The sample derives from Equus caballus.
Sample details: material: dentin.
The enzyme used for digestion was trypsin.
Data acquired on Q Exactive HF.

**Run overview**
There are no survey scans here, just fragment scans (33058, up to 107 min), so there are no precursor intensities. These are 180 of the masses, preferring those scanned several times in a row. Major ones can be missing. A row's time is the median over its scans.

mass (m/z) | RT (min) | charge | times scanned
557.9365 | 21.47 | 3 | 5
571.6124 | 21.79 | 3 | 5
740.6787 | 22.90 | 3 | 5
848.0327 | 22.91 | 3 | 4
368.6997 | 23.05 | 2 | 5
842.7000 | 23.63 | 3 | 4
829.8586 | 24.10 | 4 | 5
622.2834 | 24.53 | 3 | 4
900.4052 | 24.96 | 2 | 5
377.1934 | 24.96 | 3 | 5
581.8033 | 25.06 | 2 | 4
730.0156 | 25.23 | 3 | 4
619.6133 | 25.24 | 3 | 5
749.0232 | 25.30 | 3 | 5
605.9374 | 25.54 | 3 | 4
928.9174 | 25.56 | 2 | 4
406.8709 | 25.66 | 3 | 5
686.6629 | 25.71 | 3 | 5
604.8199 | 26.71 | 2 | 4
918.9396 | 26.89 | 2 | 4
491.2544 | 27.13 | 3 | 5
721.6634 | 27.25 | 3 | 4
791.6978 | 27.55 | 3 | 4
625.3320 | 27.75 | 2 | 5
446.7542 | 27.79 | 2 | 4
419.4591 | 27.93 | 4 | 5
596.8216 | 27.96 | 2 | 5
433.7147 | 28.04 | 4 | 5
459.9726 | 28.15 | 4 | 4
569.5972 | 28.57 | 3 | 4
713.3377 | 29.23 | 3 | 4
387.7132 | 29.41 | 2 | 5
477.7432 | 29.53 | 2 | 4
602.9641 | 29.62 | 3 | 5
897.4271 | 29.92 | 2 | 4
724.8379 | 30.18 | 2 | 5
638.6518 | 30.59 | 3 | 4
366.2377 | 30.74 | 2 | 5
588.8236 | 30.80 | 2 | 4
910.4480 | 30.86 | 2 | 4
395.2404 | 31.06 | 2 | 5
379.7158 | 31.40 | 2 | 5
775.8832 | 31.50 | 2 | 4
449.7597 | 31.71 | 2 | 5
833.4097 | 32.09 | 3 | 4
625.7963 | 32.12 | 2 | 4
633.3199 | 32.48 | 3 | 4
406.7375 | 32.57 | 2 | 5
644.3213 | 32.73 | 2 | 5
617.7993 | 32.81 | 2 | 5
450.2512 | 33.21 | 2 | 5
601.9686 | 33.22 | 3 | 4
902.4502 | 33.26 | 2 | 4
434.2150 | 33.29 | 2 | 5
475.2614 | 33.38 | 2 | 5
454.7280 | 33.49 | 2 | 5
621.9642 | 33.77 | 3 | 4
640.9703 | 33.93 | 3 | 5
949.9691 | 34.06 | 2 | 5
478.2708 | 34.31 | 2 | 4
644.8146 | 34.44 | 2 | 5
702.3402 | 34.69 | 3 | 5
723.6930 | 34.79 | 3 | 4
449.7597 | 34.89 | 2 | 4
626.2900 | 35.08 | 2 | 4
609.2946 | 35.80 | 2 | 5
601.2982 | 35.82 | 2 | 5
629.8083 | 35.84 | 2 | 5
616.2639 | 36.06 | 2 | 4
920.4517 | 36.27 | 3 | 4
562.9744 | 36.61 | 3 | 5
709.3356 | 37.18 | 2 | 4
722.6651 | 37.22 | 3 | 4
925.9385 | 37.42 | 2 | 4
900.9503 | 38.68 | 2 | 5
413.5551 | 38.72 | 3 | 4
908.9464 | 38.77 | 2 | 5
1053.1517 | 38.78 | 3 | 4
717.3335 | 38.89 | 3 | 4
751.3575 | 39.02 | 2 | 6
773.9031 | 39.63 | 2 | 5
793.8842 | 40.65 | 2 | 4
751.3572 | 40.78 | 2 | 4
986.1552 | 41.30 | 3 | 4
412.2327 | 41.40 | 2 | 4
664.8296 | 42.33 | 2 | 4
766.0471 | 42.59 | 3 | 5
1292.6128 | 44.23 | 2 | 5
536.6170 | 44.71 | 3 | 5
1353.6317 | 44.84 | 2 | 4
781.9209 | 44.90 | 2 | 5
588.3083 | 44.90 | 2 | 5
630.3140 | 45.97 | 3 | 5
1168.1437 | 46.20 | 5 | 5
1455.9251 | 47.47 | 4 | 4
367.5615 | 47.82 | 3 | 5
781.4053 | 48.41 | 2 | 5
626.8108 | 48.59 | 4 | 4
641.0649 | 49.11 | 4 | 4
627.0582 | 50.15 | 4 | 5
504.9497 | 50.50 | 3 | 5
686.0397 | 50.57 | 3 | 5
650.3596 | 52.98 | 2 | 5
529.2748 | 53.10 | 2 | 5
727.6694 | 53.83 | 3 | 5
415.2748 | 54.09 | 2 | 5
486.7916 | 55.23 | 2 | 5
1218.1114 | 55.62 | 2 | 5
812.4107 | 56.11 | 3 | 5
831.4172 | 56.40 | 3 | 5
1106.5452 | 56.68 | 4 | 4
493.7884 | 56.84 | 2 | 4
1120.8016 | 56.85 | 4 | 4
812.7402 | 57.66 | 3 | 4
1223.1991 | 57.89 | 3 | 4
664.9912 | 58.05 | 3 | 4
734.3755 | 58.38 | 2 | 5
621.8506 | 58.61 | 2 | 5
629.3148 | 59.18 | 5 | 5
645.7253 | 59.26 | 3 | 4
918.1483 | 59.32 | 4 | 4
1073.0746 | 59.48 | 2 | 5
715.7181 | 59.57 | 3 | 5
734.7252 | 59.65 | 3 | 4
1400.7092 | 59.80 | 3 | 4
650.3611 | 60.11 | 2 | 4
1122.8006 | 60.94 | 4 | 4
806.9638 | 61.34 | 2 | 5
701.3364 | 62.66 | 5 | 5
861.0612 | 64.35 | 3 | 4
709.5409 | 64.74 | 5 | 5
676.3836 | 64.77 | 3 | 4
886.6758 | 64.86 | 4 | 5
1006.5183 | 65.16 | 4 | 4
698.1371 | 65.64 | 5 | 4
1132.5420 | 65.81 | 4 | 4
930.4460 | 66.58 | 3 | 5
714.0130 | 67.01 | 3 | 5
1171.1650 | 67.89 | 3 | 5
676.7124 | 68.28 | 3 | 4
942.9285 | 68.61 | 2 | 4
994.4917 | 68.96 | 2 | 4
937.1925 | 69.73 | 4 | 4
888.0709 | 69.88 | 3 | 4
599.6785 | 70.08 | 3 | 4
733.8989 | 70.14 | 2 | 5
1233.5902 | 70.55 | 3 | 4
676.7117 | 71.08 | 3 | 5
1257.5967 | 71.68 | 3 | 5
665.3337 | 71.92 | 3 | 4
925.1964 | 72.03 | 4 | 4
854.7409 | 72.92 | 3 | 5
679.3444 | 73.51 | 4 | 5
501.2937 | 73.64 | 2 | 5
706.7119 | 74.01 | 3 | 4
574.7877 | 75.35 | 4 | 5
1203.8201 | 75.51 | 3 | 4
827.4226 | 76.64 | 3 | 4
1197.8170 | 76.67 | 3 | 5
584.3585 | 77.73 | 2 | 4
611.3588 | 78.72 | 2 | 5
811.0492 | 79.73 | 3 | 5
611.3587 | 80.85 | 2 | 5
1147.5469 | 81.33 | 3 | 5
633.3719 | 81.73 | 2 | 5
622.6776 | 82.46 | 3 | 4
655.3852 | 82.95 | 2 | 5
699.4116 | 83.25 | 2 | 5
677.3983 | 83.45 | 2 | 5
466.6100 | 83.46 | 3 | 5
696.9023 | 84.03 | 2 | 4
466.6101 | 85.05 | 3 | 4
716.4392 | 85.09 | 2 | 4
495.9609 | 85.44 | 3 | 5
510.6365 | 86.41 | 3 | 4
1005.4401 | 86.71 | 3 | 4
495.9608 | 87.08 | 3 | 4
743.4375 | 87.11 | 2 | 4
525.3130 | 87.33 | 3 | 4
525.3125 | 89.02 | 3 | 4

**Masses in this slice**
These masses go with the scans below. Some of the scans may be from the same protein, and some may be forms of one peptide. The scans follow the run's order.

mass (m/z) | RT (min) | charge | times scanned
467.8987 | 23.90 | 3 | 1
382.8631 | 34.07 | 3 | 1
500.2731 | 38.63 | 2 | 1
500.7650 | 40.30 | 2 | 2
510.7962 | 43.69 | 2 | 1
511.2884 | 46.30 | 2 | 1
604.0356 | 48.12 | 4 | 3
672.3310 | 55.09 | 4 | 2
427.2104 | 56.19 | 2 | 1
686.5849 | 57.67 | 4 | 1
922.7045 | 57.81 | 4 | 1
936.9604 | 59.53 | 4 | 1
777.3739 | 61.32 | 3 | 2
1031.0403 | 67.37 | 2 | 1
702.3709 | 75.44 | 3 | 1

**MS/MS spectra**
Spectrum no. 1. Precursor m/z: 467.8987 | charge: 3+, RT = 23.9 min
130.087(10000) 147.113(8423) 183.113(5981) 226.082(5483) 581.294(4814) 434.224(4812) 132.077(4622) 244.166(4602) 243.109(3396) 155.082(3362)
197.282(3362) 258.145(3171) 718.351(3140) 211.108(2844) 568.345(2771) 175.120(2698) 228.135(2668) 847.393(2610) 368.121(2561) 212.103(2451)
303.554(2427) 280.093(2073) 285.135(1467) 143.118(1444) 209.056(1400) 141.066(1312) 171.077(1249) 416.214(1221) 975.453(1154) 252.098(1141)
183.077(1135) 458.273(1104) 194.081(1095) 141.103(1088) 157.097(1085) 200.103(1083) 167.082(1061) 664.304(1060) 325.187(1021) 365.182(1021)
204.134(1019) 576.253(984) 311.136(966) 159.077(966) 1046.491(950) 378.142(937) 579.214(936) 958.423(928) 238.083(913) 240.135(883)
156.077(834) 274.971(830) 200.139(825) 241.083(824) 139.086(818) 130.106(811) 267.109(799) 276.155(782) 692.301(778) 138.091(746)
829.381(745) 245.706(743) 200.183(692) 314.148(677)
Ions assigned: y1-NH3 (130.09), y1 (147.11), a2 (200.14), b2-NH3 (211.11), b2 (228.14), y2-H2O (258.15), y2 (276.16), NQA internal (314.15), y4-H2O (416.21), y4 (434.22), y5 (581.29), y6 (718.35), y7-H2O (829.38), y7 (847.39), y8-NH3 (958.42), y8 (975.45), y9 (1046.49)
Putative IDs:
#1 LNQAQEHFGTEK 0.99
From: Serotransferrin (TF, P27425)

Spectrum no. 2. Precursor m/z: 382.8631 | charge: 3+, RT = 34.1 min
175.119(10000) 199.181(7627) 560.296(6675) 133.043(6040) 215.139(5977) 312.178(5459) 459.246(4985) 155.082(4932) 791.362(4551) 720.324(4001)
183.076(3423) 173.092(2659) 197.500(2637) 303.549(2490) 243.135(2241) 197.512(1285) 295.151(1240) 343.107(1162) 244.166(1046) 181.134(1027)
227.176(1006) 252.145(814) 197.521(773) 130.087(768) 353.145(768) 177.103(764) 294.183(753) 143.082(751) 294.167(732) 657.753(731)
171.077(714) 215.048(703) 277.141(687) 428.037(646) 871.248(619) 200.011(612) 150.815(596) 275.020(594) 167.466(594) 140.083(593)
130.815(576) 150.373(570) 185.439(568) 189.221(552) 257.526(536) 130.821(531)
Ions assigned: Imm-C(cam) (133.04), y1 (175.12), a2 (199.18), LE-CO internal (215.14), b2 (227.18), LE internal (243.14), y2-H2O (294.17), y2-NH3 (295.15), y2 (312.18), y3 (459.25), y4 (560.30), y5 (720.32), y6 (791.36)
Putative IDs:
#1 LLEAC[Carbamidomethyl]TFHR 0.99
From: Serotransferrin (TF, P27425)

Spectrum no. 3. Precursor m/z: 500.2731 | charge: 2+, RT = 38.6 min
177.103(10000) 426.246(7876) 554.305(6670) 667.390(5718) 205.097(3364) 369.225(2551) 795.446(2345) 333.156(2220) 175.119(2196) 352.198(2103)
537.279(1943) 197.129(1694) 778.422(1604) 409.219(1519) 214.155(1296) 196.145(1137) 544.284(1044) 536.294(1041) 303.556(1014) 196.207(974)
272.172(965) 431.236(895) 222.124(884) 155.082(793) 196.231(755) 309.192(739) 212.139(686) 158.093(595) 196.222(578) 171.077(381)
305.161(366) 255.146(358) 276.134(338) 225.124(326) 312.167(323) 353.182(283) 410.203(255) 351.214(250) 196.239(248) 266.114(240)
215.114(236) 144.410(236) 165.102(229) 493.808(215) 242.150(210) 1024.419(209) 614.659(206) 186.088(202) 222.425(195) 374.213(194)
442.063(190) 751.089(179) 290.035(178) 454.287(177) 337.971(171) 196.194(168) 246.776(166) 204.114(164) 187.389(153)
Ions assigned: GP internal (155.08), y1-NH3 (158.09), y1 (175.12), a2 (177.10), QG internal (186.09), b2 (205.10), QI-CO internal (214.16), QI internal (242.15), y2-NH3 (255.15), y2 (272.17), FQ internal (276.13), a3 (305.16), b3 (333.16), y3-H2O (351.21), y3-NH3 (352.20), y3 (369.23), y4-NH3 (409.22), y4 (426.25), y5-NH3 (537.28), y5 (554.31), y6 (667.39), y7-NH3 (778.42), y7 (795.45)
Putative IDs:
#1 GFQIQGPPR 0.99
From: Matrix metallopeptidase 20 (MMP20, F7BFH0)

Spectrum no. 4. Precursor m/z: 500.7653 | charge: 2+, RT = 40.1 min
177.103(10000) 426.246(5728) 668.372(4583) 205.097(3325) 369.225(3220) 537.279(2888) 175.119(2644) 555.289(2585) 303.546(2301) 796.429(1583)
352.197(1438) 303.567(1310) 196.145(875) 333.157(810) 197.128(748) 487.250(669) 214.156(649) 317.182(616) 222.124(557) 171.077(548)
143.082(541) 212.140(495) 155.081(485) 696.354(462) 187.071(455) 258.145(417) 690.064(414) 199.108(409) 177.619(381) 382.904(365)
Relative to scan 3, the neutral mass is about 0.98 Da heavier. Recurring here: that scan's b2, b3, y1, y3 and y4. Moved by the same mass: scan 3's y5 to 555.29, y6 to 668.37, y7 to 796.43.
Ions assigned: GP internal (155.08), y1 (175.12), a2 (177.10), Q[Deamidated]G internal (187.07), b2 (205.10), b3 (333.16), y3-NH3 (352.20), y3 (369.23), y4 (426.25), y5 (555.29), y6 (668.37), y7 (796.43)
Putative IDs:
#1 GFQIQ[Deamidated]GPPR 0.99
From: Matrix metallopeptidase 20 (MMP20, F7BFH0)

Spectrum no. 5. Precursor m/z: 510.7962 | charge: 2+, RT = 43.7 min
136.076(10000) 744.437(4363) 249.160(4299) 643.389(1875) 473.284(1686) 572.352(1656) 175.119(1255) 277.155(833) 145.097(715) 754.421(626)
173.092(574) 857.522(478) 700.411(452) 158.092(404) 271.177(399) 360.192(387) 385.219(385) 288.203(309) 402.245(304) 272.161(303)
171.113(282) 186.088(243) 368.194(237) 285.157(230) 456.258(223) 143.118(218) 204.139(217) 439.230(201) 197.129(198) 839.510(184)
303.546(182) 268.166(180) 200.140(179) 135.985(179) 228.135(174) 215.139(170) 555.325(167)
Ions assigned: Imm-Y (136.08), AV-CO internal (143.12), TA-CO internal (145.10), y1-NH3 (158.09), AV internal (171.11), TA internal (173.09), y1 (175.12), AN internal (186.09), LT-H2O internal (197.13), NL-CO internal (200.14), LT internal (215.14), NL internal (228.14), a2 (249.16), y2-NH3 (271.18), TAV internal (272.16), b2 (277.16), VAN internal (285.16), y2 (288.20), b3-H2O (360.19), y3-NH3 (385.22), y3 (402.25), y4-NH3 (456.26), y4 (473.28), y5-NH3 (555.33), y5 (572.35), y6 (643.39), y7 (744.44), y8-H2O (839.51), y8 (857.52)
Putative IDs:
#1 YLTAVANLR 0.99
From: Serotransferrin (TF, P27425)

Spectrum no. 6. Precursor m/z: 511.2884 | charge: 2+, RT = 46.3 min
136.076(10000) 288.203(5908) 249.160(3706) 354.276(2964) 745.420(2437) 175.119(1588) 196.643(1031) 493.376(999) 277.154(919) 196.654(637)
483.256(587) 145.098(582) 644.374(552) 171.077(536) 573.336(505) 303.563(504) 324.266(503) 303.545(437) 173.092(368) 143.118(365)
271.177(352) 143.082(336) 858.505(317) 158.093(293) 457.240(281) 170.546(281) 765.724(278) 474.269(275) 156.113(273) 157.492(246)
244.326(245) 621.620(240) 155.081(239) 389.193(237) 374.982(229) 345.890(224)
Compared with scan 5, the neutral mass is about 0.98 Da heavier. Recurring here: scan 5's b2, y1 and y2. Shifted by that mass: scan 5's y4 to 474.27, y5 to 573.34, y6 to 644.37, y7 to 745.42, y8 to 858.51.
Ions assigned: Imm-Y (136.08), TA-CO internal (145.10), TA-H2O internal (155.08), y1-NH3 (158.09), TA internal (173.09), y1 (175.12), a2 (249.16), y2-NH3 (271.18), b2 (277.15), y2 (288.20), y4-NH3 (457.24), y4 (474.27), y5 (573.34), y6 (644.37), y7 (745.42), y8 (858.51)
Putative IDs:
#1 YLTAVAN[Deamidated]LR 0.99
From: Serotransferrin (TF, P27425)

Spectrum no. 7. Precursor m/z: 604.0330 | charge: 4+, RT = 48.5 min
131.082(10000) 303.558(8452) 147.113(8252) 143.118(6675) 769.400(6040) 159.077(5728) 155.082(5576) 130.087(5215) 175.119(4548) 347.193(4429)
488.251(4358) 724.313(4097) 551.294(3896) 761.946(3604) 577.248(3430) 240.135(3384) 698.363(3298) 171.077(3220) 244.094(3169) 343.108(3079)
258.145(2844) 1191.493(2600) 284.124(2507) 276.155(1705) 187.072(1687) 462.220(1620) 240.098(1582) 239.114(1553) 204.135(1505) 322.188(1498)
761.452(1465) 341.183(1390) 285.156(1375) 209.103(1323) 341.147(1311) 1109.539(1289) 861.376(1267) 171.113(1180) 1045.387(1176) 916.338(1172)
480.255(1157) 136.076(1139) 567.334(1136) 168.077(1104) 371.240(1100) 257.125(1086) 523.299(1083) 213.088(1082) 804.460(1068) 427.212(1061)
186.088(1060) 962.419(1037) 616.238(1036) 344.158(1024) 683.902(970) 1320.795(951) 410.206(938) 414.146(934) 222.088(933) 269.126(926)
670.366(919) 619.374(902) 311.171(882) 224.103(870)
Ions assigned: y1-NH3 (130.09), a2 (131.08), GL-CO internal (143.12), y1 (147.11), PG internal (155.08), b2 (159.08), GL internal (171.11), GE internal (187.07), AH internal (209.10), TH internal (239.11), GEG internal (244.09), y2-H2O (258.15), y2 (276.16), PGE internal (284.12), GLGG internal (285.16), LAH internal (322.19), PGEG internal (341.15), y3 (347.19), AHAF internal (427.21), y4 (462.22), b5 (480.26), a6 (523.30), b6 (551.29), y5 (577.25), a7 (670.37), b7 (698.36), y6 (724.31), b8 (769.40), y7 (861.38), y8 (962.42), b12 (1109.54), y11 (1191.49)
Putative IDs:
#1 GTLAHAFAPGEGLGGDTHFDN[Deamidated]AEK 0.99
From: Matrix metallopeptidase 20 (MMP20, F7BFH0)

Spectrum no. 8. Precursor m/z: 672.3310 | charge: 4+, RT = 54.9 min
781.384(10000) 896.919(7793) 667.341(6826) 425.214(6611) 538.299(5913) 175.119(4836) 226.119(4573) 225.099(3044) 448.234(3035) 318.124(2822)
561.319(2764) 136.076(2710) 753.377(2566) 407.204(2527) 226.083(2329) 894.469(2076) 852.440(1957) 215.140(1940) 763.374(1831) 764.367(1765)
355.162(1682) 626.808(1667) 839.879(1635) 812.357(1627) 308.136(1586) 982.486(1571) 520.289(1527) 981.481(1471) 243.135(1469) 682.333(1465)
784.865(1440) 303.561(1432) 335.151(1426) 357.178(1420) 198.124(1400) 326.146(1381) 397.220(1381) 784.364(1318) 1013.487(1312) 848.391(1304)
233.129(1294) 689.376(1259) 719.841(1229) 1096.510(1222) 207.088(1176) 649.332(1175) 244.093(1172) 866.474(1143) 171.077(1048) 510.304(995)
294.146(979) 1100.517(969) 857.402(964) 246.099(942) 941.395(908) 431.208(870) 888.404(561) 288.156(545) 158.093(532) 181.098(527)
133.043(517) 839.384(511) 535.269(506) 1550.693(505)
Ions assigned: Imm-C(cam) (133.04), Imm-Y (136.08), y1-NH3 (158.09), y1 (175.12), PQ-CO internal (198.12), b2-H2O (207.09), LE-CO internal (215.14), b2 (225.10), EN-H2O internal (226.08), PQ internal (226.12), LE internal (243.14), EN internal (244.09), STV internal (288.16), b3-H2O (308.14), y2-NH3 (318.12), b3 (326.15), y2 (335.15), PQE internal (355.16), LEN internal (357.18), a4 (397.22), b4-H2O (407.20), b4 (425.21), y3-NH3 (431.21), y3 (448.23), a5 (510.30), b5-H2O (520.29), b5 (538.30), y4 (561.32), y9++ (626.81), b6-H2O (649.33), b6 (667.34), y5 (689.38), y11++ (719.84), b7-H2O (763.37), b7 (781.38), y12++ (784.36), y12++ M+1 (784.87), y13-H2O++ (839.38), y13-NH3++ (839.88), y13++ (848.39), y6 (852.44), a8 (866.47), y14-NH3++ (888.40), b8 (894.47), y14++ (896.92), y7 (981.48), y7 M+1 (982.49), y8 (1096.51), y12-NH3 (1550.69)
Putative IDs:
#1 HSTVLENLPQEADRDEYQLLC[Carbamidomethyl]R 0.99
From: Serotransferrin (TF, P27425)

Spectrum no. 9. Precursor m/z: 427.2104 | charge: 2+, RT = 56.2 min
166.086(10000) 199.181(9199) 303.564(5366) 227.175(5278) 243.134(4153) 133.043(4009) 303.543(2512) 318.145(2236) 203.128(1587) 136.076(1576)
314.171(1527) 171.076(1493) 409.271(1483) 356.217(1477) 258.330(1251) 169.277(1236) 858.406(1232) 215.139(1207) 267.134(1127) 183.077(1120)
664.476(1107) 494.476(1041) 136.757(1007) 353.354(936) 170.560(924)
Relative to scan 2, the neutral mass is about 293.16 Da lighter. Recurring here: that scan's b2. Shifted by that mass: that scan's y3 to 166.09 (y1 here), y4 to 267.13 (y2 here).
Ions assigned: Imm-C(cam) (133.04), y1 (166.09), a2 (199.18), LE-CO internal (215.14), b2 (227.18), LE internal (243.13), y2 (267.13), LEA internal (314.17), b3 (356.22)
Putative IDs:
#1 LLEAC[Carbamidomethyl]TF 0.95
From: Serotransferrin (TF, P27425)

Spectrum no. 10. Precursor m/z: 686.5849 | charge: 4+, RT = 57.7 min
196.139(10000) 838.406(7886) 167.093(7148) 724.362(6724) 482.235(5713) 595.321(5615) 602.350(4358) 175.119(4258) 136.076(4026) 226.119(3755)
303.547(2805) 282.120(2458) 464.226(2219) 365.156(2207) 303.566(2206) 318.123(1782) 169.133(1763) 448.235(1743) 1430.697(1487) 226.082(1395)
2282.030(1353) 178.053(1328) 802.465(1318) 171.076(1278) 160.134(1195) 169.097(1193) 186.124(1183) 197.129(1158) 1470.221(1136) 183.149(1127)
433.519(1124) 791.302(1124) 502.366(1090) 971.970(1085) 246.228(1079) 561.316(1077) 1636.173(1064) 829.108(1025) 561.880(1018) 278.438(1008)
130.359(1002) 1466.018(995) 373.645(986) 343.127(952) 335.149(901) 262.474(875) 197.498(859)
Ions assigned: Imm-Y (136.08), a1 (167.09), y1 (175.12), PQ internal (226.12), b2 (282.12), y2-NH3 (318.12), y2 (335.15), b3-H2O (365.16), y3 (448.24), b4-H2O (464.23), b4 (482.24), y4 (561.32), b5 (595.32), b6 (724.36), b7 (838.41)
Putative IDs:
#1 [Carbamidomethyl]-HSTVLENLPQEADRDEYQLLC[Carbamidomethyl]R 0.35
#2 H[Carbamidomethyl]STVLENLPQEADRDEYQLLC[Carbamidomethyl]R 0.05
From: Serotransferrin (TF, P27425), if the peptide is right

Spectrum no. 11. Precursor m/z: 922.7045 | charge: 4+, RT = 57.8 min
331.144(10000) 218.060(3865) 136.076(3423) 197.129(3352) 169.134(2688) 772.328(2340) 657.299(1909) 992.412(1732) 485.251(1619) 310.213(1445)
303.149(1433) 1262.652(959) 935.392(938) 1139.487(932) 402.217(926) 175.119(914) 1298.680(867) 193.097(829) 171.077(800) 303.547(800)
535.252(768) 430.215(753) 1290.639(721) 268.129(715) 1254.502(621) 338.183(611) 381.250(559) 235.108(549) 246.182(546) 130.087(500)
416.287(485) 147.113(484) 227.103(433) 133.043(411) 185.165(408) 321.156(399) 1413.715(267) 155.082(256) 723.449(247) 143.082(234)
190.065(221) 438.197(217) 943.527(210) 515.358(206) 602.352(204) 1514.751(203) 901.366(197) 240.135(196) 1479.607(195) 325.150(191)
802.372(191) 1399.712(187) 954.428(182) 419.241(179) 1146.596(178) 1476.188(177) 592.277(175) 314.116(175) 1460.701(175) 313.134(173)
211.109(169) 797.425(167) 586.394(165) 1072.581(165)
Ions assigned: y1-NH3 (130.09), a1 (133.04), Imm-Y (136.08), y1 (147.11), PG internal (155.08), VP-CO internal (169.13), a2 (190.07), VP internal (197.13), b2 (218.06), PE internal (227.10), y2 (246.18), a3 (303.15), LVP internal (310.21), b3-H2O (313.13), b3 (331.14), PVLA internal (381.25), a4 (402.22), y4 (416.29), b4 (430.22), y5 (515.36), y6 (586.39), y7 (723.45), y9 (943.53), y10 (1072.58), y12 (1298.68), y13 (1399.71), y14 (1514.75)
Putative IDs:
#1 C[Carbamidomethyl]GLVPVLAENYETRPGSAC[Carbamidomethyl]VDTPEEGYHAVAVVK 0.90
From: a variant or close relative of Serotransferrin (TF, P27425)

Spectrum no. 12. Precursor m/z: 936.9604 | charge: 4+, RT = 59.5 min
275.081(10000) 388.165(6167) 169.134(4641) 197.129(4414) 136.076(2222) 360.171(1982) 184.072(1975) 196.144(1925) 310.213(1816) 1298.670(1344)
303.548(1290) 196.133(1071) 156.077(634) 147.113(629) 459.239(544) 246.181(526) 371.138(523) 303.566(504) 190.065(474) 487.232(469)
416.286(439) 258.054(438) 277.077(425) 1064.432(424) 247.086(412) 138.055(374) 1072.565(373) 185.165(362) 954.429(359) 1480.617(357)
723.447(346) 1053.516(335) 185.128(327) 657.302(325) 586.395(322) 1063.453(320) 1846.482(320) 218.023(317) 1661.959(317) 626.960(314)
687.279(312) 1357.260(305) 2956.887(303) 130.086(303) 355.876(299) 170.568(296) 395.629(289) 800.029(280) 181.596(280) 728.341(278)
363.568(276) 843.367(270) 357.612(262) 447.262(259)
Ions assigned: y1-NH3 (130.09), Imm-Y (136.08), y1 (147.11), VP-CO internal (169.13), LA internal (185.13), a1 (190.07), VP internal (197.13), y2 (246.18), a2 (247.09), b2 (275.08), LVP internal (310.21), a3 (360.17), b3 (388.17), y4 (416.29), a4 (459.24), b4 (487.23), y6 (586.40), y7 (723.45), y10 (1072.57), y12 (1298.67)
Putative IDs:
#1 [Carbamidomethyl]-C[Carbamidomethyl]GLVPVLAENYETRPGSAC[Carbamidomethyl]VDTPEEGYHAVAVVK 0.40
From: a variant or close relative of Serotransferrin (TF, P27425), if the peptide is right

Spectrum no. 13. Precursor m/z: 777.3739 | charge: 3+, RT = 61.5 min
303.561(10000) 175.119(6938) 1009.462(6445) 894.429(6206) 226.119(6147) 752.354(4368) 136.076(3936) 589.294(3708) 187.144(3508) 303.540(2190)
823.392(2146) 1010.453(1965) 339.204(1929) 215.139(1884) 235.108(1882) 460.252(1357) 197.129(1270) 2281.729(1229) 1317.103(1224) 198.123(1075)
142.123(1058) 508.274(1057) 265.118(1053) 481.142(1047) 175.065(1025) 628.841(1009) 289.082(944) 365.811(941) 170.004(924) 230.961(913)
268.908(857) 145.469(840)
Ions assigned: Imm-Y (136.08), y1 (175.12), a2 (187.14), b2-H2O (197.13), PQ-CO internal (198.12), b2 (215.14), PQ internal (226.12), SF internal (235.11), PQL internal (339.20), y4 (460.25), y5 (589.29), y6 (752.35), y7 (823.39), y8 (894.43), y9 (1009.46)
Putative IDs:
#1 ITSSFPQLM[Oxidation]SNVDAAYEVADR 0.65
#2 ITSSFP[Oxidation]QLMSNVDAAYEVADR 0.20
From: Matrix metallopeptidase 20 (MMP20, F7BFH0)

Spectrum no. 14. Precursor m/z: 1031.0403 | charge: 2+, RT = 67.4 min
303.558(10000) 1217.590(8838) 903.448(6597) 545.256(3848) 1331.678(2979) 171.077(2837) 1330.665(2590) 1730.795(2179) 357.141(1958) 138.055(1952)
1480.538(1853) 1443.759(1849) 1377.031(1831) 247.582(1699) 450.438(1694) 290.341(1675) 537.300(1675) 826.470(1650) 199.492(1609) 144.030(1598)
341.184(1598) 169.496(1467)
Ions assigned: b2-H2O (171.08), b9-H2O (826.47), y9 (903.45), y11 (1217.59), y12 (1330.67), y12 M+1 (1331.68), b14 (1443.76)
Putative IDs:
#1 TSTASGLLLWQGVEVGEASR 0.60
From: Basement membrane-specific heparan sulfate proteoglycan core protein (HSPG2, F7DMY7), if the peptide is right

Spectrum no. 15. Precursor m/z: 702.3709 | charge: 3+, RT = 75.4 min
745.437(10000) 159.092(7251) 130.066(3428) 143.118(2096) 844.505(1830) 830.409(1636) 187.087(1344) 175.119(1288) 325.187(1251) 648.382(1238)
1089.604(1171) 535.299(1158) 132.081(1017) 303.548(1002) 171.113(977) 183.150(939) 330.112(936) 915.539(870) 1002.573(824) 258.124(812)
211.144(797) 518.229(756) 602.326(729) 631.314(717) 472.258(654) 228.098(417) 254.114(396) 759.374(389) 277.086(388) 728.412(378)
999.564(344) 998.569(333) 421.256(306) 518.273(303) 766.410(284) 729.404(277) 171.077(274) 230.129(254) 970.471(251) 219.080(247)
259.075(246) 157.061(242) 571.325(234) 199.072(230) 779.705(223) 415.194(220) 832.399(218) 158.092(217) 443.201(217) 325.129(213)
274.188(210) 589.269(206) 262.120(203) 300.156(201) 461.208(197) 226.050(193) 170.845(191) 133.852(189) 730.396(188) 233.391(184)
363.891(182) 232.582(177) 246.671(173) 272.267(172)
Ions assigned: a2 (143.12), y1-NH3 (158.09), Imm-W (159.09), b2 (171.11), y1 (175.12), PL-CO internal (183.15), PL internal (211.14), M[Oxidation]A internal (219.08), AW-CO internal (230.13), AW internal (258.12), EM[Oxidation]-H2O internal (259.08), NF internal (262.12), y2 (274.19), EM[Oxidation] internal (277.09), b3 (300.16), PLN internal (325.19), y3 (421.26), EM[Oxidation]AL internal (461.21), PLNF internal (472.26), b5 (518.23), y4-NH3 (518.27), y4 (535.30), PLNFV internal (571.33), b6 (631.31), y5 (648.38), y6-NH3 (728.41), y6 (745.44), b7 (759.37), b8-CH4SO (766.41), b8 (830.41), y7 (844.51), y8 (915.54), y9 (1002.57), y10 (1089.60)
Putative IDs:
#1 AVEM[Oxidation]ALQAWSSAVPLNFVR 0.99
From: Matrix metallopeptidase 20 (MMP20, F7BFH0)

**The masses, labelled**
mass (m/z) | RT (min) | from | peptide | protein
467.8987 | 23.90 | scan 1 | LNQAQEHFGTEK | TF
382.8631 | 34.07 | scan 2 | LLEAC[Carbamidomethyl]TFHR | TF
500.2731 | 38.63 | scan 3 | GFQIQGPPR | MMP20
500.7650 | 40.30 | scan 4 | GFQIQ[Deamidated]GPPR | MMP20
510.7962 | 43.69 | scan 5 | YLTAVANLR | TF
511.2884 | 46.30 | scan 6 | YLTAVAN[Deamidated]LR | TF
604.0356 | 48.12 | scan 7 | GTLAHAFAPGEGLGGDTHFDN[Deamidated]AEK | MMP20
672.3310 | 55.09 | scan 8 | HSTVLENLPQEADRDEYQLLC[Carbamidomethyl]R | TF
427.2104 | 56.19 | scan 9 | LLEAC[Carbamidomethyl]TF | TF
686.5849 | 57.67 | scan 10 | [Carbamidomethyl]-HSTVLENLPQEADRDEYQLLC[Carbamidomethyl]R (only a guess) | TF, if the peptide is right
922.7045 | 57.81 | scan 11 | C[Carbamidomethyl]GLVPVLAENYETRPGSAC[Carbamidomethyl]VDTPEEGYHAVAVVK | a variant or close relative of TF
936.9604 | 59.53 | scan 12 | [Carbamidomethyl]-C[Carbamidomethyl]GLVPVLAENYETRPGSAC[Carbamidomethyl]VDTPEEGYHAVAVVK (only a guess) | a variant or close relative of TF, if the peptide is right
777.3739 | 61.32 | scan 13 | ITSSFPQLM[Oxidation]SNVDAAYEVADR (site uncertain) | MMP20
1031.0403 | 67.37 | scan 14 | TSTASGLLLWQGVEVGEASR (uncertain) | HSPG2, if the peptide is right
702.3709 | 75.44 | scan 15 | AVEM[Oxidation]ALQAWSSAVPLNFVR | MMP20

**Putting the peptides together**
- Scans 1, 2, 5, 6, 8, 9 and 11: 6 peptides of Serotransferrin (TF, P27425) or of its close relatives. Scans 10 and 12 may belong here too.
- Scans 3, 4, 7, 13 and 15: 4 peptides of Matrix metallopeptidase 20 (MMP20, F7BFH0). These scans cover residues 141-159, 187-210, 336-356 and 372-380 of its 483 residues.